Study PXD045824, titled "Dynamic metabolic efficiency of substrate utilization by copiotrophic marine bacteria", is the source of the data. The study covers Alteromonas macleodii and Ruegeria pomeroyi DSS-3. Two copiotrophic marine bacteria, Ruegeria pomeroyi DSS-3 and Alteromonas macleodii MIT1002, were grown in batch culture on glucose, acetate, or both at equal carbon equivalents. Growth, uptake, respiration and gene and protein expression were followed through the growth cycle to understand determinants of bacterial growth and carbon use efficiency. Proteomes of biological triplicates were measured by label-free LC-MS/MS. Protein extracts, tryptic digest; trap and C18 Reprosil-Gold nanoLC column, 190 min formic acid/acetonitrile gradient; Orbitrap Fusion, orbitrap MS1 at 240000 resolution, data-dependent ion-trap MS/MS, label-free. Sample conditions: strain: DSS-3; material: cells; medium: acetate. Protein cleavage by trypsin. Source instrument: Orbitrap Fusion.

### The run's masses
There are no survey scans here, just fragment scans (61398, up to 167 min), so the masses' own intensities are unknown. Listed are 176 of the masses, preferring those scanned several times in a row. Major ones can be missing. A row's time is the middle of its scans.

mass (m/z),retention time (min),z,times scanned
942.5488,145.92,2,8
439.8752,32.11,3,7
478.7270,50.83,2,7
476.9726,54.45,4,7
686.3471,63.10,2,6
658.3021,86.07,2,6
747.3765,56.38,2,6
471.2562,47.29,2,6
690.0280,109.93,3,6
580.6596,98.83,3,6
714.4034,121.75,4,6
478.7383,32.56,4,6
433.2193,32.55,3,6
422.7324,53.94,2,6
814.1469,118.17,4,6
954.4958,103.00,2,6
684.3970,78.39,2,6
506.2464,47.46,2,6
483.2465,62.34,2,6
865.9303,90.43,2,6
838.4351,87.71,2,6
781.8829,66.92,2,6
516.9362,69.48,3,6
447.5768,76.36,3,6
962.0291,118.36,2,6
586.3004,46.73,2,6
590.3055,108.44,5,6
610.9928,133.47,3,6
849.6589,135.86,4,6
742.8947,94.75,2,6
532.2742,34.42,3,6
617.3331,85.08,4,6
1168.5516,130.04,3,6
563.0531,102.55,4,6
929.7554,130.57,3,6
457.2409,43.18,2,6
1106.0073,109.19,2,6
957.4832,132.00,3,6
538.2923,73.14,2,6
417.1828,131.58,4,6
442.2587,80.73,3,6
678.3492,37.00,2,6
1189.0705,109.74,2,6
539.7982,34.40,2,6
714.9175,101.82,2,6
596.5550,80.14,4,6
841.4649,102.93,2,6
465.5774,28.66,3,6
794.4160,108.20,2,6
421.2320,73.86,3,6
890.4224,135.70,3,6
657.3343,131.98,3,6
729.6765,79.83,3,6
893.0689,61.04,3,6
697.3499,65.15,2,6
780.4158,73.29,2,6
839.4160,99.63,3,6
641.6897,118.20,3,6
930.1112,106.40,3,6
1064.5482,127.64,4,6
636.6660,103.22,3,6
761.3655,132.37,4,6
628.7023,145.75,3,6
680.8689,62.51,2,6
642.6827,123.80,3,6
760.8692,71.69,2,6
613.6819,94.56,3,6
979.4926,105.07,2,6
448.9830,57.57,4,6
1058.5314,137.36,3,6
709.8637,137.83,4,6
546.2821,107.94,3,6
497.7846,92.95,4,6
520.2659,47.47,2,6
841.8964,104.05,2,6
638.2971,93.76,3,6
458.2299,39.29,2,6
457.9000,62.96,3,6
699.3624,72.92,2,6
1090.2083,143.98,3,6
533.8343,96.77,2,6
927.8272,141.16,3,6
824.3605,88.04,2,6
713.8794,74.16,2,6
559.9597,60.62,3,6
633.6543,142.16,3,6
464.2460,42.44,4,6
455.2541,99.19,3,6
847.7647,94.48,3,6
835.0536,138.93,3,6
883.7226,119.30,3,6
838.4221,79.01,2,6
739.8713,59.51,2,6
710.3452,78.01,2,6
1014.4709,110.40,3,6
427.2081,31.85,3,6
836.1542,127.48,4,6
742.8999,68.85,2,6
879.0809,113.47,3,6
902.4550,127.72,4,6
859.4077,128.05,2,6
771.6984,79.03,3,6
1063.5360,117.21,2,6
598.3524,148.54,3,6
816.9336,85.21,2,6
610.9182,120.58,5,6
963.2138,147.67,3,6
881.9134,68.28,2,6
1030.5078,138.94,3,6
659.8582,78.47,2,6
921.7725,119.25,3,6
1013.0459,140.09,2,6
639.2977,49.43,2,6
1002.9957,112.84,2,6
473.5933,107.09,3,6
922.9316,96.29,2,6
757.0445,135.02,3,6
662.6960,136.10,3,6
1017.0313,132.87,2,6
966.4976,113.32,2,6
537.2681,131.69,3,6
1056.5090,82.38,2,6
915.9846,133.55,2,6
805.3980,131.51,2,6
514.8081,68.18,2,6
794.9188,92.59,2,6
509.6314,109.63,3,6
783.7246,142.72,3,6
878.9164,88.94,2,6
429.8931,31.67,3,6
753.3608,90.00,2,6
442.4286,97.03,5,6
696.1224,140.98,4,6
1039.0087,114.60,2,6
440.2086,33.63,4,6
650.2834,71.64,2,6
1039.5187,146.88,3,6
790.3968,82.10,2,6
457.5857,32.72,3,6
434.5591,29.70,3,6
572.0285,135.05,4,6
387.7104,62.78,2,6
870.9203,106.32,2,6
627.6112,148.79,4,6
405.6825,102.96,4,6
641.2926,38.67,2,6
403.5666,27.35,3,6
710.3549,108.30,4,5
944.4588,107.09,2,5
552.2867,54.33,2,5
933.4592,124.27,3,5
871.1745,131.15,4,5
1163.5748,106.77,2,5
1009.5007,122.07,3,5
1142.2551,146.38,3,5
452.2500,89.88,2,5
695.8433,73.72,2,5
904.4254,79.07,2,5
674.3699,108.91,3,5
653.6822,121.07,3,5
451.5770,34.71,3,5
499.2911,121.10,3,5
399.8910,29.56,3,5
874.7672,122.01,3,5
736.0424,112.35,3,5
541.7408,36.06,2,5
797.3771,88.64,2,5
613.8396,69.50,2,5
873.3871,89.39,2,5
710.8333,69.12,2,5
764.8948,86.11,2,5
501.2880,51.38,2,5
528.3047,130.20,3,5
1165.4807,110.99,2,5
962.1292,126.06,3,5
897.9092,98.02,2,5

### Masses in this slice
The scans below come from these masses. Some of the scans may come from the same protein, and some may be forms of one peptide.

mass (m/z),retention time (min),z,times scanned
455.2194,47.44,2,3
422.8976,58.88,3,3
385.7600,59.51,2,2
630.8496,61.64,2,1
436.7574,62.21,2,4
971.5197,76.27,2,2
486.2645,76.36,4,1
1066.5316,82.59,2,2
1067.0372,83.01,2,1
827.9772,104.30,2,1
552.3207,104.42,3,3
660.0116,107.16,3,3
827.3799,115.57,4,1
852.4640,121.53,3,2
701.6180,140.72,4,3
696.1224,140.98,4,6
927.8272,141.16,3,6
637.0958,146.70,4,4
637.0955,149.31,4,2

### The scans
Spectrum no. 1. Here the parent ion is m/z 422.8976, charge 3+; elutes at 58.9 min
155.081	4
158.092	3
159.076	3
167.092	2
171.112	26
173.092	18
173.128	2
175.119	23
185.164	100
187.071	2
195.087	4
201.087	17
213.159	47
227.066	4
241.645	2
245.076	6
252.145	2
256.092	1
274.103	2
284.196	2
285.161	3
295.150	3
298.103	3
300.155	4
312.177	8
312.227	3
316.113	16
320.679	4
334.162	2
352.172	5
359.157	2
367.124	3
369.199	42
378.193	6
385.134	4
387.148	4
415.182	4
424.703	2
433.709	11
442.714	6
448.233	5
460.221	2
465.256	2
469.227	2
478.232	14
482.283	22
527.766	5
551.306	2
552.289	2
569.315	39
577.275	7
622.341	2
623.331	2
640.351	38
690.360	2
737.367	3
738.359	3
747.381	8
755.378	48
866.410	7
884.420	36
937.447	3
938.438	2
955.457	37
Possible identities:
1) VLVAEDASLGHR | 99%
Protein: Electron transfer flavoprotein subunit alpha (etfA, Q5LVI2)
Ions assigned: 158.092 (y1-NH3) | 159.076 (internal AS) | 167.092 (internal GH-CO) | 171.112 (internal VA) | 173.092 (internal AE-CO) | 175.119 (y1) | 185.164 (a2) | 187.071 (internal DA) | 195.087 (internal GH) | 201.087 (internal AE) | 213.159 (b2) | 227.066 (internal ED-H2O) | 241.645 (y4 2+) | 245.076 (internal ED) | 256.092 (internal DAS-H2O) | 274.103 (internal DAS) | 284.196 (internal LVA) | 285.161 (y5 2+) | 295.150 (y2-NH3) | 298.103 (internal AED-H2O) | 300.155 (internal VAE) | 312.177 (y2) | 312.227 (b3) | 316.113 (internal AED) | 320.679 (y6 2+) | 352.172 (y3-NH3) | 369.199 (y3) | 378.193 (y7 2+) | 387.148 (internal AEDA) | 415.182 (internal VAED) | 433.709 (y8-H2O 2+) | 442.714 (y8 2+) | 465.256 (y4-NH3) | 469.227 (y9-H2O 2+) | 478.232 (y9 2+) | 482.283 (y4) | 527.766 (y10 2+) | 551.306 (y5-H2O) | 552.289 (y5-NH3) | 569.315 (y5) | 622.341 (y6-H2O) | 623.331 (y6-NH3) | 640.351 (y6) | 737.367 (y7-H2O) | 738.359 (y7-NH3) | 755.378 (y7) | 866.410 (y8-H2O) | 884.420 (y8) | 937.447 (y9-H2O) | 938.438 (y9-NH3) | 955.457 (y9)
Further peaks fit a co-eluting peptide: VGIEAAMR, 2+, precursor 423.73. Ions: 448.233 (y4) | 577.275 (y5) | 690.360 (y6) | 747.381 (y7)

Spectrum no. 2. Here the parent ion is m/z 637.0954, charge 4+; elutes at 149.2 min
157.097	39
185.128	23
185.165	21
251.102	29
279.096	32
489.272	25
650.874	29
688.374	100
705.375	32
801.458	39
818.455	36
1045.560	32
Possible identities:
1) GVGSEADFKLIEALADKLGAAVGASR | 60%
2) anything else | 40%
Protein: Electron transfer flavoprotein subunit alpha (etfA, Q5LVI2), if the peptide is right
Ions assigned: 157.097 (b2) | 185.128 (internal AL) | 489.272 (y5) | 688.374 (y8) | 801.458 (y9)

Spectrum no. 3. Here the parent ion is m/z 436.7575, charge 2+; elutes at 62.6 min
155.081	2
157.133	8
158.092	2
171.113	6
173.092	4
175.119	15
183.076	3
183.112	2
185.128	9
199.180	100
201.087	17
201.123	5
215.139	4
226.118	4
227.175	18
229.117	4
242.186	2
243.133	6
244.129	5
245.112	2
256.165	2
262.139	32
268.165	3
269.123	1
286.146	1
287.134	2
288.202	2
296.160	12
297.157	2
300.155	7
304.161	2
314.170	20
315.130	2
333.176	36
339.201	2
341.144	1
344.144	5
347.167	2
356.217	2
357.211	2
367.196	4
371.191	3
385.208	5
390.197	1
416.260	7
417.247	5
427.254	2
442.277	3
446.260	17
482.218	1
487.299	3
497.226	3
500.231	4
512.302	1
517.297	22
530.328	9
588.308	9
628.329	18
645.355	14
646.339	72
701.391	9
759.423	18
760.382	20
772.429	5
Possible identities:
1) LIEALADK | 99%
Protein: Electron transfer flavoprotein subunit alpha (etfA, Q5LVI2)
Ions assigned: 157.133 (internal AL-CO) | 173.092 (internal EA-CO) | 183.076 (internal EA-H2O) | 185.128 (internal AL) | 199.180 (a2) | 201.087 (internal EA) | 215.139 (internal IE-CO) | 227.175 (b2) | 243.133 (internal IE) | 244.129 (y2-H2O) | 245.112 (y2-NH3) | 256.165 (internal ALA) | 262.139 (y2) | 296.160 (internal IEA-H2O) | 300.155 (internal LAD) | 314.170 (internal IEA) | 333.176 (y3) | 356.217 (b3) | 371.191 (internal ALAD) | 385.208 (internal EALA) | 427.254 (b4) | 446.260 (y4) | 517.297 (y5) | 628.329 (y6-H2O) | 646.339 (y6) | 759.423 (y7)

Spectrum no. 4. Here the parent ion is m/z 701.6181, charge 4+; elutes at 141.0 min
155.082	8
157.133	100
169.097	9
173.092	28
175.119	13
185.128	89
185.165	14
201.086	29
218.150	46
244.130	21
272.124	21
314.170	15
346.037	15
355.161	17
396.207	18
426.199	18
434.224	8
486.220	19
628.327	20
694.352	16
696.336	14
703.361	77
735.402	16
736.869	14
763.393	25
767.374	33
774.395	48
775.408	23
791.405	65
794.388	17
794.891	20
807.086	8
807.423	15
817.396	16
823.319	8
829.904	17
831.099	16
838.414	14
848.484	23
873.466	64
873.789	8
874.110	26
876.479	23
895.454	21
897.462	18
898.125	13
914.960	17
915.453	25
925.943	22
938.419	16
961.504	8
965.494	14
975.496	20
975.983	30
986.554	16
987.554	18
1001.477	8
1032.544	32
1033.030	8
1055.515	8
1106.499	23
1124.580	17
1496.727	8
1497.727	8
Possible identities: unidentified

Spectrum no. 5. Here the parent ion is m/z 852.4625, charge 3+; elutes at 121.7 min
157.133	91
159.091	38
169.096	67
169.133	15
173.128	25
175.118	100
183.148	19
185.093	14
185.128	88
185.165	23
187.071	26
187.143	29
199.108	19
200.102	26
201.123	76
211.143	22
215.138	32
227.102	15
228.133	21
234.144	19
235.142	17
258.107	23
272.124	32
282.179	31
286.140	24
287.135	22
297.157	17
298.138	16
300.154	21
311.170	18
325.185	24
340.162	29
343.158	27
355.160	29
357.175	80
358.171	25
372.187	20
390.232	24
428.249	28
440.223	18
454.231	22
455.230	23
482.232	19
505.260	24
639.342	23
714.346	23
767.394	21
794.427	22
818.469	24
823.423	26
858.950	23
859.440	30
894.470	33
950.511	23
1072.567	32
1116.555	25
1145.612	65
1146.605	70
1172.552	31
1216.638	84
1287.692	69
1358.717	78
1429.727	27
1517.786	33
Possible identities:
1) ALGDVTVLAAGASAAAAGEAAAKIDGVSK | 90%
Protein: Electron transfer flavoprotein subunit alpha (etfA, Q5LVI2)
Ions assigned: 157.133 (a2) | 185.128 (b2) | 200.102 (internal AAG) | 234.144 (y2) | 258.107 (internal AGE) | 272.124 (internal GDV) | 286.140 (internal LGD) | 287.135 (internal AGAS) | 343.158 (internal EAAA) | 357.175 (b4) | 390.232 (y4) | 428.249 (internal AKID) | 505.260 (y5) | 794.427 (y18 2+) | 950.511 (y22 2+) | 1145.612 (y12) | 1146.605 (y12 M+1) | 1216.638 (y13) | 1287.692 (y14) | 1358.717 (y15)

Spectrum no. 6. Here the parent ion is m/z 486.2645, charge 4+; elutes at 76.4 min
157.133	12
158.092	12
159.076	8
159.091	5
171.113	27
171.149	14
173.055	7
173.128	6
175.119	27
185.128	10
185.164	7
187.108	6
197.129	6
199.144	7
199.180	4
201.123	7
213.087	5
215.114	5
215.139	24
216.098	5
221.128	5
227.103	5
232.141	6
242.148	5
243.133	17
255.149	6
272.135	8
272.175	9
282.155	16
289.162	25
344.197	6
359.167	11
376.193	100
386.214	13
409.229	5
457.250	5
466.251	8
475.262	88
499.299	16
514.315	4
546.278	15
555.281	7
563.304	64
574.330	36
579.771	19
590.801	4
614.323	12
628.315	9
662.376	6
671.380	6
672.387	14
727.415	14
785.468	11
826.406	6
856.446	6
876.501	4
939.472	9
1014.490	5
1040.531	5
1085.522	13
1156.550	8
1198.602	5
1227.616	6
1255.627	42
Possible identities:
1) VAASDRPELTSAGIVVSGGR | 99%
Protein: Electron transfer flavoprotein subunit alpha (etfA, Q5LVI2)
Ions assigned: 158.092 (y1-NH3) | 159.076 (internal AS) | 171.113 (b2) | 171.149 (internal VV-CO) | 175.119 (y1) | 187.108 (internal VS) | 197.129 (internal LT-H2O) | 199.144 (internal VV) | 215.114 (y2-NH3) | 215.139 (internal LT) | 216.098 (internal SAG) | 227.103 (internal PE) | 232.141 (y2) | 242.148 (b3) | 243.133 (internal EL) | 272.135 (y3-NH3) | 289.162 (y3) | 359.167 (y4-NH3) | 376.193 (y4) | 457.250 (y5-H2O) | 475.262 (y5) | 555.281 (b11-H2O 2+) | 574.330 (y6) | 590.801 (b12-H2O 2+) | 628.315 (b13 2+) | 727.415 (y8-NH3) | 826.406 (b8) | 1040.531 (b10) | 1198.602 (b12) | 1255.627 (b13)

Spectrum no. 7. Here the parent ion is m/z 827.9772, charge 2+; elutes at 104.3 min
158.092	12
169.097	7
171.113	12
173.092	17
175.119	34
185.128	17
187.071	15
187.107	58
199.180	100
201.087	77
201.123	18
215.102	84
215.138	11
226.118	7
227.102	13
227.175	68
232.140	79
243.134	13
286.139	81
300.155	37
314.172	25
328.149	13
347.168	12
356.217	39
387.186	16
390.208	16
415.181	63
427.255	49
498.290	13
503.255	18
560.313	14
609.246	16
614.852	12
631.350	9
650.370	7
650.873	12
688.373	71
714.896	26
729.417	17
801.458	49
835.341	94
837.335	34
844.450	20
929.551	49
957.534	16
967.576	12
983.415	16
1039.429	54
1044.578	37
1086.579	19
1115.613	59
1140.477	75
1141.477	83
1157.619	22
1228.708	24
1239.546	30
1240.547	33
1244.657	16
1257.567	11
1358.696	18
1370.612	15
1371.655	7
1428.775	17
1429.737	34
Against scan 3, the neutral mass is about 782.44 Da heavier. Shared peaks include scan 3's b2, b3 and b4. Moved by the same mass: that scan's y2 to 1044.578 (y11 here), y3 to 1115.613 (y12 here), y4 to 1228.708 (y13 here), y6 to 1428.775 (y15 here).
Possible identities:
1) LIEALADKLGAAVGASR | 99%
Protein: Electron transfer flavoprotein subunit alpha (etfA, Q5LVI2)
Ions assigned: 158.092 (y1-NH3) | 175.119 (y1) | 199.180 (a2) | 227.175 (b2) | 300.155 (internal LAD) | 314.172 (internal IEA) | 356.217 (b3) | 390.208 (y4) | 427.255 (b4) | 560.313 (y6) | 614.852 (y13 2+) | 631.350 (y7) | 650.370 (y14 2+) | 688.373 (y8) | 714.896 (y15 2+) | 801.458 (y9) | 929.551 (y10) | 967.576 (b9) | 1044.578 (y11) | 1115.613 (y12) | 1228.708 (y13) | 1428.775 (y15)
Further peaks fit a co-eluting peptide: DVAEVTGFPEMMDGR, 2+, precursor 827.36. Ions: 215.102 (b2) | 232.140 (y2) | 286.139 (b3) | 347.168 (y3) | 415.181 (b4) | 609.246 (y5) | 835.341 (y7) | 1039.429 (y9) | 1140.477 (y10) | 1239.546 (y11)

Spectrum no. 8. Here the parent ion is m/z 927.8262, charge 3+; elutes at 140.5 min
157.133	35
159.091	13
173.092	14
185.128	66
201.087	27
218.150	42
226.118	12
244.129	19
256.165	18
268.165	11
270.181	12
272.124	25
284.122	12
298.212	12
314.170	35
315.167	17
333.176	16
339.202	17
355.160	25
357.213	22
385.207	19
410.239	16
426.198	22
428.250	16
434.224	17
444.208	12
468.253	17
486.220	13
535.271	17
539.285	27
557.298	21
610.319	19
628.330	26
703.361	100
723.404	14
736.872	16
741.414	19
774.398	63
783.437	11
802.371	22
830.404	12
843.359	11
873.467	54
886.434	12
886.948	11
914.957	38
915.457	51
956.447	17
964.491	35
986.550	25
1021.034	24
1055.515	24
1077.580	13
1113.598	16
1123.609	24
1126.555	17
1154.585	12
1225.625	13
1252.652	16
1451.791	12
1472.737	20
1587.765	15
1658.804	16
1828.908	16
Possible identities:
1) LAEATAALIVGLADGYEHIVAPATTDAK | 99%
Protein: Electron transfer flavoprotein subunit alpha (etfA, Q5LVI2)
Ions assigned: 157.133 (a2) | 173.092 (internal AT) | 185.128 (b2) | 201.087 (internal AE) | 218.150 (y2) | 226.118 (internal ATA-H2O) | 244.129 (internal ATA) | 256.165 (internal AAL) | 268.165 (internal VAP) | 270.181 (internal IVG) | 272.124 (internal AEA) | 298.212 (internal ALI) | 314.170 (b3) | 315.167 (y3-H2O) | 333.176 (y3) | 339.202 (internal VAPA) | 357.213 (a4) | 385.207 (b4) | 434.224 (y4) | 486.220 (internal PATTD) | 535.271 (y5) | 539.285 (b6-H2O) | 557.298 (b6) | 610.319 (b7-H2O) | 628.330 (b7) | 703.361 (y7) | 723.404 (b8-H2O) | 736.872 (y14 2+) | 741.414 (b8) | 774.398 (y8) | 873.467 (y9) | 914.957 (y18 2+) | 915.457 (y18 2+ M+1) | 964.491 (y19 2+) | 986.550 (y10) | 1021.034 (y20 2+) | 1077.580 (y21 2+) | 1123.609 (y11) | 1252.652 (y12) | 1472.737 (y14) | 1587.765 (y15) | 1658.804 (y16) | 1828.908 (y18)

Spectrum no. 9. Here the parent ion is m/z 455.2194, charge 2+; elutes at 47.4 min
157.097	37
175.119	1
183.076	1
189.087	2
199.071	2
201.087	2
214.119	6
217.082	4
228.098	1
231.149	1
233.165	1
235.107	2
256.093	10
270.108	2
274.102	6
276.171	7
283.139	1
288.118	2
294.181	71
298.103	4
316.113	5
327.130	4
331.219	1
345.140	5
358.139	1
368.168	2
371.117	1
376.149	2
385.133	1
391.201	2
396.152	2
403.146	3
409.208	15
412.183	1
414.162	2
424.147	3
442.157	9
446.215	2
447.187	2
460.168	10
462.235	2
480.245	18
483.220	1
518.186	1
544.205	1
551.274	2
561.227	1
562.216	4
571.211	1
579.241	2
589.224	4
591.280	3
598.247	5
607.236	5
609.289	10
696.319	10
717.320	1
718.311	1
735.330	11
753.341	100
Possible identities:
1) GVGSEADFK | 99%
Protein: Electron transfer flavoprotein subunit alpha (etfA, Q5LVI2)
Ions assigned: 157.097 (b2) | 183.076 (internal EA-H2O) | 189.087 (internal SE-CO) | 199.071 (internal SE-H2O) | 201.087 (internal EA) | 214.119 (b3) | 217.082 (internal SE) | 256.093 (internal GSE-H2O) | 270.108 (internal SEA-H2O) | 274.102 (internal GSE) | 276.171 (y2-H2O) | 283.139 (b4-H2O) | 288.118 (internal SEA) | 294.181 (y2) | 298.103 (internal EAD-H2O) | 316.113 (internal EAD) | 345.140 (internal GSEA) | 368.168 (y7-H2O 2+) | 391.201 (y3-H2O) | 403.146 (internal SEAD) | 409.208 (y3) | 412.183 (b5-H2O) | 446.215 (precursor-H2O 2+) | 462.235 (y4-H2O) | 480.245 (y4) | 483.220 (b6-H2O) | 591.280 (y5-H2O) | 598.247 (b7-H2O) | 609.289 (y5) | 696.319 (y6) | 735.330 (y7-H2O) | 753.341 (y7)

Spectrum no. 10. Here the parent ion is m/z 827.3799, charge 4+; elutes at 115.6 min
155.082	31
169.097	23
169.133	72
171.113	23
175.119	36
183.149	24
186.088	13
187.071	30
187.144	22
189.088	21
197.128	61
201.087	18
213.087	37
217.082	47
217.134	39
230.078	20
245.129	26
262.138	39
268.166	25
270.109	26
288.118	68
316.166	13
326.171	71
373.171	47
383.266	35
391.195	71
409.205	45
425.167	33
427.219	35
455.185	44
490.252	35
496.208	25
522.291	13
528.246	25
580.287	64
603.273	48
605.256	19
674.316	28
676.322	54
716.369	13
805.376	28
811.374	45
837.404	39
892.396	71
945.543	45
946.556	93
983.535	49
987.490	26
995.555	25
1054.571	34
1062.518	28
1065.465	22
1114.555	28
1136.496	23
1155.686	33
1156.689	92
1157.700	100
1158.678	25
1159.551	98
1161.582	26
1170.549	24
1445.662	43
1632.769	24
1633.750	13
Possible identities:
1) TSTFDAAGEGGAAPVETISVGDNPGLSEWVEDK | 90%
Protein: Electron transfer flavoprotein subunit alpha (etfA, Q5LVI2)
Ions assigned: 186.088 (internal GGA) | 189.088 (b2) | 262.138 (y2) | 268.166 (internal APV) | 326.171 (internal PVE) | 373.171 (y3-H2O) | 427.219 (internal PVET) | 490.252 (y4) | 580.287 (y10 2+) | 605.256 (b6-H2O) | 676.322 (y5) | 805.376 (y6) | 892.396 (y7) | 987.490 (y8-H2O) | 1062.518 (y9) | 1065.465 (b12) | 1136.496 (b13) | 1159.551 (y10) | 1445.662 (y13)

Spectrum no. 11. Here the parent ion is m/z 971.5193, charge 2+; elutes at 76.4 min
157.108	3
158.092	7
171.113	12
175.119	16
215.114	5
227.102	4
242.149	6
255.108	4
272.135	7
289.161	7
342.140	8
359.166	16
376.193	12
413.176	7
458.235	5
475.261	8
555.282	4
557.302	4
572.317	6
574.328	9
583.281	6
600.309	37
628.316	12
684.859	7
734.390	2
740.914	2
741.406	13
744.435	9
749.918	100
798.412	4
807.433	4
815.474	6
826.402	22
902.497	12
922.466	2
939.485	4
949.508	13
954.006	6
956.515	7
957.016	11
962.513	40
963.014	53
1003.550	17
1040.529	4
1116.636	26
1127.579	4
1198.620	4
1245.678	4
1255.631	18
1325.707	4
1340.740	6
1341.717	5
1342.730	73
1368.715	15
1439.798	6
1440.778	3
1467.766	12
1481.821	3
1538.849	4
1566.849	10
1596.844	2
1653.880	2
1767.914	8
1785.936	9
The same neutral mass as scan 6, at another charge and at about the same time. Recurring here: that scan's b10, b13, b13 2+, y1, y3, y4, y5 and y6.
Possible identities:
1) VAASDRPELTSAGIVVSGGR | 99%
Protein: Electron transfer flavoprotein subunit alpha (etfA, Q5LVI2)
Ions assigned: 157.108 (y1-H2O) | 158.092 (y1-NH3) | 171.113 (b2) | 175.119 (y1) | 215.114 (y2-NH3) | 227.102 (internal PE) | 242.149 (b3) | 272.135 (y3-NH3) | 289.161 (y3) | 359.166 (y4-NH3) | 376.193 (y4) | 458.235 (y5-NH3) | 475.261 (y5) | 555.282 (b11-H2O 2+) | 557.302 (y6-NH3) | 572.317 (a6) | 574.328 (y6) | 583.281 (b6-NH3) | 600.309 (b6) | 628.316 (b13 2+) | 684.859 (b14 2+) | 734.390 (b15 2+) | 740.914 (y15-H2O 2+) | 741.406 (y15-NH3 2+) | 744.435 (y8) | 749.918 (y15 2+) | 798.412 (a8) | 807.433 (y16 2+) | 815.474 (y9) | 826.402 (b8) | 902.497 (y10) | 922.466 (b9-NH3) | 939.485 (b9) | 962.513 (precursor-H2O 2+) | 963.014 (precursor-NH3 2+) | 1003.550 (y11) | 1040.529 (b10) | 1116.636 (y12) | 1127.579 (b11) | 1245.678 (y13) | 1255.631 (b13) | 1325.707 (y14-NH3) | 1342.730 (y14) | 1368.715 (b14) | 1467.766 (b15) | 1538.849 (a16) | 1566.849 (b16) | 1596.844 (y16-NH3) | 1653.880 (b17) | 1767.914 (b19)

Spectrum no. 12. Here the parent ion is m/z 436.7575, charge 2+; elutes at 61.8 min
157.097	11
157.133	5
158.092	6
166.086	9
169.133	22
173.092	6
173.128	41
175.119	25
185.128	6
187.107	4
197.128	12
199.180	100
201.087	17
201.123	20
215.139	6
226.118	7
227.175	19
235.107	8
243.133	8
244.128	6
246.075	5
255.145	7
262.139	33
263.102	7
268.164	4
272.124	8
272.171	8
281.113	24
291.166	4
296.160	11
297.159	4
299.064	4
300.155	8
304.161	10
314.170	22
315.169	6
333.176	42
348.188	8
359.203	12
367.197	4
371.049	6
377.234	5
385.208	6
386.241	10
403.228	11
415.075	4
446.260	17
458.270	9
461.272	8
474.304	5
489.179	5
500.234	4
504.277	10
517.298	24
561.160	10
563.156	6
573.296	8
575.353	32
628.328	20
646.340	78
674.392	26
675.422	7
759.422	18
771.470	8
Same precursor as scan 3. Recurring here: scan 3's b2, y2, y3, y4, y5, y6 and y7.
Possible identities:
1) LIEALADK | 99%
Protein: Electron transfer flavoprotein subunit alpha (etfA, Q5LVI2)
Ions assigned: 157.133 (internal AL-CO) | 173.092 (internal EA-CO) | 185.128 (internal AL) | 199.180 (a2) | 201.087 (internal EA) | 215.139 (internal IE-CO) | 227.175 (b2) | 243.133 (internal IE) | 244.128 (y2-H2O) | 262.139 (y2) | 296.160 (internal IEA-H2O) | 300.155 (internal LAD) | 314.170 (internal IEA) | 315.169 (y3-H2O) | 333.176 (y3) | 385.208 (internal EALA) | 446.260 (y4) | 517.298 (y5) | 628.328 (y6-H2O) | 646.340 (y6) | 759.422 (y7)

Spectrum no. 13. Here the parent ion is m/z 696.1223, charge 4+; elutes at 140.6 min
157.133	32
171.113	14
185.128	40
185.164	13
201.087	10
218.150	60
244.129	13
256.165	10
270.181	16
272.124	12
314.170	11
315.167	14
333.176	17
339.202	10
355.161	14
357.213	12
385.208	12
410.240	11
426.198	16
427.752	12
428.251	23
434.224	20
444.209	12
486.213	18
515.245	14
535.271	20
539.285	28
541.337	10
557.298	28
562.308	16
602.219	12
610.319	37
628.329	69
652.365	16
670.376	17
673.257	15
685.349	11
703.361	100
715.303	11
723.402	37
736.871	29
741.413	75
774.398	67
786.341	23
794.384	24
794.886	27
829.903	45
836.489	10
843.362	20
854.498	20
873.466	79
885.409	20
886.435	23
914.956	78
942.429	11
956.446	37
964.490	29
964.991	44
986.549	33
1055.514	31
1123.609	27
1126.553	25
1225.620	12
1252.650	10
The same neutral mass as scan 8, in a different charge state and at about the same time. The peaks in common include that scan's y8, y9, y10, y11, y12, y14 2+, y18 2+ and y19 2+.
Possible identities:
1) LAEATAALIVGLADGYEHIVAPATTDAK | 99%
Protein: Electron transfer flavoprotein subunit alpha (etfA, Q5LVI2)
Ions assigned: 157.133 (a2) | 171.113 (internal GL) | 185.128 (b2) | 201.087 (internal AE) | 218.150 (y2) | 244.129 (internal ATA) | 256.165 (internal AAL) | 270.181 (internal IVG) | 272.124 (internal AEA) | 314.170 (b3) | 315.167 (y3-H2O) | 333.176 (y3) | 339.202 (internal VAPA) | 357.213 (a4) | 385.208 (b4) | 434.224 (y4) | 535.271 (y5) | 539.285 (b6-H2O) | 557.298 (b6) | 562.308 (y11 2+) | 628.329 (b7) | 685.349 (y7-H2O) | 703.361 (y7) | 723.402 (b8-H2O) | 736.871 (y14 2+) | 741.413 (b8) | 774.398 (y8) | 794.384 (y15 2+) | 794.886 (y15 2+ M+1) | 829.903 (y16 2+) | 836.489 (b9-H2O) | 854.498 (b9) | 873.466 (y9) | 914.956 (y18 2+) | 964.490 (y19 2+) | 964.991 (y19 2+ M+1) | 986.549 (y10) | 1123.609 (y11) | 1252.650 (y12)

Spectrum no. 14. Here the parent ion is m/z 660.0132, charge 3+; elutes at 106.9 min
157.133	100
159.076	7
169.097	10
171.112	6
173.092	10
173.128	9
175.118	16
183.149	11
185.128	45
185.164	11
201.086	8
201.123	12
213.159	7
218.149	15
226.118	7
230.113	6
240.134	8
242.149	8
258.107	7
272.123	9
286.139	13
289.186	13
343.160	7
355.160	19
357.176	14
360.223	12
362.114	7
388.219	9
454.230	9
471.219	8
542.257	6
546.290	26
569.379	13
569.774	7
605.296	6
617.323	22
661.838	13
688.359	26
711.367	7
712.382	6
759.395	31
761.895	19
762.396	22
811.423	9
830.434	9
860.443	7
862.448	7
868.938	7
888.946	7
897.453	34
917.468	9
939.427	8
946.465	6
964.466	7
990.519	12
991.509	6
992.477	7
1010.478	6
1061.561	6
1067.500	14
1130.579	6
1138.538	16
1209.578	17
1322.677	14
Possible identities: not identified

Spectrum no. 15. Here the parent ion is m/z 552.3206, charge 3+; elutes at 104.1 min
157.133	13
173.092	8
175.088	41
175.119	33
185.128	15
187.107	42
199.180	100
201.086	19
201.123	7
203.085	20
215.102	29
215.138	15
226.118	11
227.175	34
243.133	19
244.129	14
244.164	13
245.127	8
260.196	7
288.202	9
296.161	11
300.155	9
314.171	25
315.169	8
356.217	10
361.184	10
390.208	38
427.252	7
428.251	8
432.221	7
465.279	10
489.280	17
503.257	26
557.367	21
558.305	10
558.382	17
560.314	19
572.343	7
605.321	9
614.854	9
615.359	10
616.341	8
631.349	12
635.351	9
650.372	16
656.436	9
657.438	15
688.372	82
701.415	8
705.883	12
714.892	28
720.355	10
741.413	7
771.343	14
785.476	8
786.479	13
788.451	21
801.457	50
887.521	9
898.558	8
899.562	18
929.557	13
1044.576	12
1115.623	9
Same neutral mass as scan 7, in a different charge state and at about the same time. The peaks in common include scan 7's y8, y9, y10, y11, y12, y13 2+, y14 2+ and y15 2+.
Possible identities:
1) LIEALADKLGAAVGASR | 99%
Protein: Electron transfer flavoprotein subunit alpha (etfA, Q5LVI2)
Ions assigned: 157.133 (internal AL-CO) | 173.092 (internal EA-CO) | 175.119 (y1) | 185.128 (internal AL) | 199.180 (a2) | 201.086 (internal EA) | 215.138 (internal IE-CO) | 227.175 (b2) | 243.133 (internal IE) | 244.129 (internal DK) | 245.127 (y2-NH3) | 296.161 (internal IEA-H2O) | 300.155 (internal LAD) | 314.171 (internal IEA) | 356.217 (b3) | 390.208 (y4) | 427.252 (b4) | 428.251 (internal LADK) | 465.279 (y10 2+) | 489.280 (y5) | 558.305 (y12 2+) | 560.314 (y6) | 614.854 (y13 2+) | 615.359 (y13 2+ M+1) | 631.349 (y7) | 650.372 (y14 2+) | 688.372 (y8) | 705.883 (y15-H2O 2+) | 714.892 (y15 2+) | 801.457 (y9) | 929.557 (y10) | 1044.576 (y11) | 1115.623 (y12)
Further peaks fit a co-eluting peptide: AMLEVPSLIK, 2+, precursor 550.82. Ions: 203.085 (b2) | 260.196 (y2) | 557.367 (y5) | 656.436 (y6) | 785.476 (y7) | 898.558 (y8)

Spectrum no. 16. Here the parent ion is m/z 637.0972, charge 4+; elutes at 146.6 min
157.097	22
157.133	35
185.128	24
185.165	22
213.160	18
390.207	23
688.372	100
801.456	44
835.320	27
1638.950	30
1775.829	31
Relative to scan 15, this peptide measures about 890.42 Da heavier. Recurring here: scan 15's y4, y8 and y9.
Possible identities:
1) GVGSEADFKLIEALADKLGAAVGASR | 60%
2) anything else | 40%
Protein: Electron transfer flavoprotein subunit alpha (etfA, Q5LVI2), if the peptide is right
Ions assigned: 157.097 (b2) | 157.133 (internal AL-CO) | 185.128 (internal AL) | 390.207 (y4) | 688.372 (y8) | 801.456 (y9)

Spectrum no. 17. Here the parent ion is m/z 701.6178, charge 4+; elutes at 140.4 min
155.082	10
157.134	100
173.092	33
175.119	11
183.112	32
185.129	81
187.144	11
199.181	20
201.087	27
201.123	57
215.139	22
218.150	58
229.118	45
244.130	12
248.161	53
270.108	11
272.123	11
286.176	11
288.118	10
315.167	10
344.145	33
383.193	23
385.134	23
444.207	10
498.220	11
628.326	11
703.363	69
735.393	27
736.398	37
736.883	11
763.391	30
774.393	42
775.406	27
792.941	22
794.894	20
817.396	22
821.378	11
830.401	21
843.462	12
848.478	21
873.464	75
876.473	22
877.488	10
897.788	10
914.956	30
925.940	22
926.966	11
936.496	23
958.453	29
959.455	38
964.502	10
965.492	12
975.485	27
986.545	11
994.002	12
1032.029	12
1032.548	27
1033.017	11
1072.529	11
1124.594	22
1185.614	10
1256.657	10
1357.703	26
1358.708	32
Possible identities:
1) LAEATAALIVGLADGYEHIVAPATTDAK and a sodium ion in place of a proton (+21.982 Da), position not fixed by the fragments | 40%
2) anything else | 60%
Protein: Electron transfer flavoprotein subunit alpha (etfA, Q5LVI2), if the peptide is right
Ions assigned: 157.134 (a2) | 185.129 (b2) | 201.123 (y2-NH3) | 218.150 (y2) | 244.130 (internal ATA) | 270.108 (internal TDA-H2O) | 272.123 (internal AEA) | 286.176 (a3) | 288.118 (internal TDA) | 315.167 (y3-H2O) | 628.326 (b7) | 703.363 (y7) | 736.883 (y14 2+) | 774.393 (y8) | 873.464 (y9) | 925.940 (y18 2+) | 975.485 (y19 2+) | 986.545 (y10) | 1032.029 (y20 2+) | 1185.614 (b24 2+)

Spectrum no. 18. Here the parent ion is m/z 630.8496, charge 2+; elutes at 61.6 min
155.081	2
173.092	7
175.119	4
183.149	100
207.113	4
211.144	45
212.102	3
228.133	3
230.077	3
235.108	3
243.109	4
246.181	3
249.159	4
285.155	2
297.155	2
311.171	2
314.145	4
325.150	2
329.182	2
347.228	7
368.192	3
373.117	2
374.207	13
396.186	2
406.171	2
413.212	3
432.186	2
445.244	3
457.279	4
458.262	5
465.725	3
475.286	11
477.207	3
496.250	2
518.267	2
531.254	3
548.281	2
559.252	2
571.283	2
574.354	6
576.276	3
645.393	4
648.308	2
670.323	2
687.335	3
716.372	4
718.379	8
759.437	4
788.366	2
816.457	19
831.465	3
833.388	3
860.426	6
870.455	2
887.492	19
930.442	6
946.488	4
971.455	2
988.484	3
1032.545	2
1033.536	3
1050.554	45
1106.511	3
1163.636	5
Possible identities:
1) PIYAGNAVQTVK | 99%
Protein: Electron transfer flavoprotein subunit alpha (etfA, Q5LVI2)
Ions assigned: 183.149 (a2) | 207.113 (internal YA-CO) | 211.144 (b2) | 228.133 (internal VQ) | 235.108 (internal YA) | 243.109 (internal AGN) | 246.181 (y2) | 285.155 (internal NAV) | 311.171 (internal VQT-H2O) | 314.145 (internal AGNA) | 329.182 (internal VQT) | 347.228 (y3) | 374.207 (b3) | 406.171 (internal YAGN) | 413.212 (internal NAVQ) | 445.244 (b4) | 457.279 (y4-H2O) | 458.262 (y4-NH3) | 475.286 (y4) | 574.354 (y5) | 645.393 (y6) | 670.323 (b7-NH3) | 759.437 (y7) | 816.457 (y8) | 887.492 (y9) | 1032.545 (y10-H2O) | 1033.536 (y10-NH3) | 1050.554 (y10) | 1163.636 (y11)

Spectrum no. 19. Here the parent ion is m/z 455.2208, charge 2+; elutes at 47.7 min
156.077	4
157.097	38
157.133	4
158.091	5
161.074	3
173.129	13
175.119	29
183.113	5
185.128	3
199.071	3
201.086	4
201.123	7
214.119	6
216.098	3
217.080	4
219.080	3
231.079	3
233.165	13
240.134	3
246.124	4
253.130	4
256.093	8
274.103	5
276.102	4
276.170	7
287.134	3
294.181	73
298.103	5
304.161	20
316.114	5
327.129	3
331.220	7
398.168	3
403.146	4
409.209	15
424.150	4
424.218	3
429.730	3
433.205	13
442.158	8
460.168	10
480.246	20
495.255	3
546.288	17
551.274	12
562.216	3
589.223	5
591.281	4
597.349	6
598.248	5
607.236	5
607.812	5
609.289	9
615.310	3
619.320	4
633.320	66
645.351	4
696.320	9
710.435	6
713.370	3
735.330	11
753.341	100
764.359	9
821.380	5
The same precursor as scan 9 and at about the same time. The peaks in common include scan 9's b2, b3, y2, y3, y4, y5, y6 and y7.
Possible identities:
1) GVGSEADFK | 99%
Protein: Electron transfer flavoprotein subunit alpha (etfA, Q5LVI2)
Ions assigned: 157.097 (b2) | 199.071 (internal SE-H2O) | 201.086 (internal EA) | 214.119 (b3) | 217.080 (internal SE) | 256.093 (internal GSE-H2O) | 274.103 (internal GSE) | 276.170 (y2-H2O) | 294.181 (y2) | 298.103 (internal EAD-H2O) | 316.114 (internal EAD) | 403.146 (internal SEAD) | 409.209 (y3) | 480.246 (y4) | 591.281 (y5-H2O) | 598.248 (b7-H2O) | 609.289 (y5) | 696.320 (y6) | 735.330 (y7-H2O) | 753.341 (y7)
Further peaks fit a co-eluting peptide: SGMSLEER, 2+, precursor 454.71. Ions: 175.119 (y1) | 276.102 (b3) | 304.161 (y2) | 433.205 (y3) | 546.288 (y4) | 633.320 (y5) | 764.359 (y6) | 821.380 (y7)

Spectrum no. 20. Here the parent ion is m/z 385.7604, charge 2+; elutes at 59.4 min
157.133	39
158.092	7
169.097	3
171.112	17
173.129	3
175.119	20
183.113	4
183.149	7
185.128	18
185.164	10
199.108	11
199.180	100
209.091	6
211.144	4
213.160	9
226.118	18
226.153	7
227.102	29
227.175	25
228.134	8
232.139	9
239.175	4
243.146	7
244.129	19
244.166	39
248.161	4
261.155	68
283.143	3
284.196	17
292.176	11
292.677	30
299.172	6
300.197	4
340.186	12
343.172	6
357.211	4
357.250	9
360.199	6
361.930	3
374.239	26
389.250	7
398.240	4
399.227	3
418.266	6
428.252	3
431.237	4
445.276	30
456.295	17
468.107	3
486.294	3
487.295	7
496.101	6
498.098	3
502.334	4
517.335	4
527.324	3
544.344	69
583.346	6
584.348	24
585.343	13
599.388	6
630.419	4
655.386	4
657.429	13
Possible identities:
1) IIVAINK | 99%
Protein: Electron transfer flavoprotein subunit alpha (etfA, Q5LVI2)
Ions assigned: 157.133 (internal AI-CO) | 171.112 (internal VA) | 185.128 (internal AI) | 185.164 (internal IV-CO) | 199.180 (a2) | 213.160 (internal IV) | 227.175 (b2) | 228.134 (internal IN) | 243.146 (y2-H2O) | 244.129 (y2-NH3) | 261.155 (y2) | 284.196 (internal IVA) | 299.172 (internal AIN) | 357.211 (y3-NH3) | 374.239 (y3) | 398.240 (internal VAIN) | 428.252 (y4-NH3) | 445.276 (y4) | 544.344 (y5) | 657.429 (y6)

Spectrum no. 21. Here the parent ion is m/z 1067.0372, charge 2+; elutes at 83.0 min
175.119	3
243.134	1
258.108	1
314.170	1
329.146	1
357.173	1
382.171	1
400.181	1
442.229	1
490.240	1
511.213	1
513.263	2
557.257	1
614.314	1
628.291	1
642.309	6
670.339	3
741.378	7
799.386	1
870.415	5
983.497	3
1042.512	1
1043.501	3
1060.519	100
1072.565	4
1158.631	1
Possible identities:
1) EAQALVERLAAFESEPTDR as its M+1 isotope | 85%
2) anything else | 15%
Protein: Tetratricopeptide repeat protein (KBY27_22355, A0A9Q3WQ09)
Ions assigned: 175.119 (y1) | 329.146 (b3) | 382.171 (b4-H2O) | 400.181 (b4) | 513.263 (b5) | 741.378 (b7)

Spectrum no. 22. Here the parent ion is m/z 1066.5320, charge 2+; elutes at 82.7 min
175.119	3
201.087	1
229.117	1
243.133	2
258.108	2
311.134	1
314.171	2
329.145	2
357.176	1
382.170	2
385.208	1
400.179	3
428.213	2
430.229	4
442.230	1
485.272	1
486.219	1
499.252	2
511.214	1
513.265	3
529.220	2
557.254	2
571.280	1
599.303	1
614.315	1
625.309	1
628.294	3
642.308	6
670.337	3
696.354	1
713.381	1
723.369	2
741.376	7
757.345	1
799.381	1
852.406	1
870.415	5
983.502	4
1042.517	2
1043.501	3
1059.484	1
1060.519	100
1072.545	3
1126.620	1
Possible identities:
1) EAQALVERLAAFESEPTDR | 90%
Protein: Tetratricopeptide repeat protein (KBY27_22355, A0A9Q3WQ09)
Ions assigned: 175.119 (y1) | 201.087 (b2) | 311.134 (b3-H2O) | 329.145 (b3) | 382.170 (b4-H2O) | 400.179 (b4) | 485.272 (a5) | 513.265 (b5) | 696.354 (y12 2+) | 713.381 (a7) | 723.369 (b7-H2O) | 741.376 (b7)

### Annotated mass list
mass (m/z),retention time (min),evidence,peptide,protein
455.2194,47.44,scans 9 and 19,GVGSEADFK,etfA
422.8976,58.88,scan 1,VLVAEDASLGHR,etfA
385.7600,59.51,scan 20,IIVAINK,etfA
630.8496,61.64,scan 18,PIYAGNAVQTVK,etfA
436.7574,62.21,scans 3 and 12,LIEALADK,etfA
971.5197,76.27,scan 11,VAASDRPELTSAGIVVSGGR,etfA
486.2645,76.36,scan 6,VAASDRPELTSAGIVVSGGR,etfA
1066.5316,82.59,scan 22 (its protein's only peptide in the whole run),EAQALVERLAAFESEPTDR,Tetratricopeptide repeat protein (A0A9Q3WQ09) (rests on one peptide)
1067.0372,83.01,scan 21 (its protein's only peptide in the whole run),EAQALVERLAAFESEPTDR as its M+1 isotope,Tetratricopeptide repeat protein (A0A9Q3WQ09) (rests on one peptide)
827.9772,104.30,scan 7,LIEALADKLGAAVGASR,etfA
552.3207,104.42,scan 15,LIEALADKLGAAVGASR,etfA
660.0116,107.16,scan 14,not assigned,-
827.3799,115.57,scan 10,TSTFDAAGEGGAAPVETISVGDNPGLSEWVEDK,etfA
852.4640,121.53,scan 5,ALGDVTVLAAGASAAAAGEAAAKIDGVSK,etfA
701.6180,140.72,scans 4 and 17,LAEATAALIVGLADGYEHIVAPATTDAK + a sodium ion in place of a proton (+21.982 Da) (site open) (only a guess),"etfA, if the peptide is right"
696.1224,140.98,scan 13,LAEATAALIVGLADGYEHIVAPATTDAK,etfA
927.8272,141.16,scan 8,LAEATAALIVGLADGYEHIVAPATTDAK,etfA
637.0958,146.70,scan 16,GVGSEADFKLIEALADKLGAAVGASR (uncertain),"etfA, if the peptide is right"
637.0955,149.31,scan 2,GVGSEADFKLIEALADKLGAAVGASR (uncertain),"etfA, if the peptide is right"

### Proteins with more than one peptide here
- Scans 1, 3, 5, 6, 7, 8, 9, 10, 11, 12, 13, 15, 18, 19 and 20: 10 peptides of Electron transfer flavoprotein subunit alpha (etfA, Q5LVI2). These scans cover residues 28-96, 126-137, 149-227 and 273-279 of its 309 residues. Scans 2, 16 and 17 may belong here too.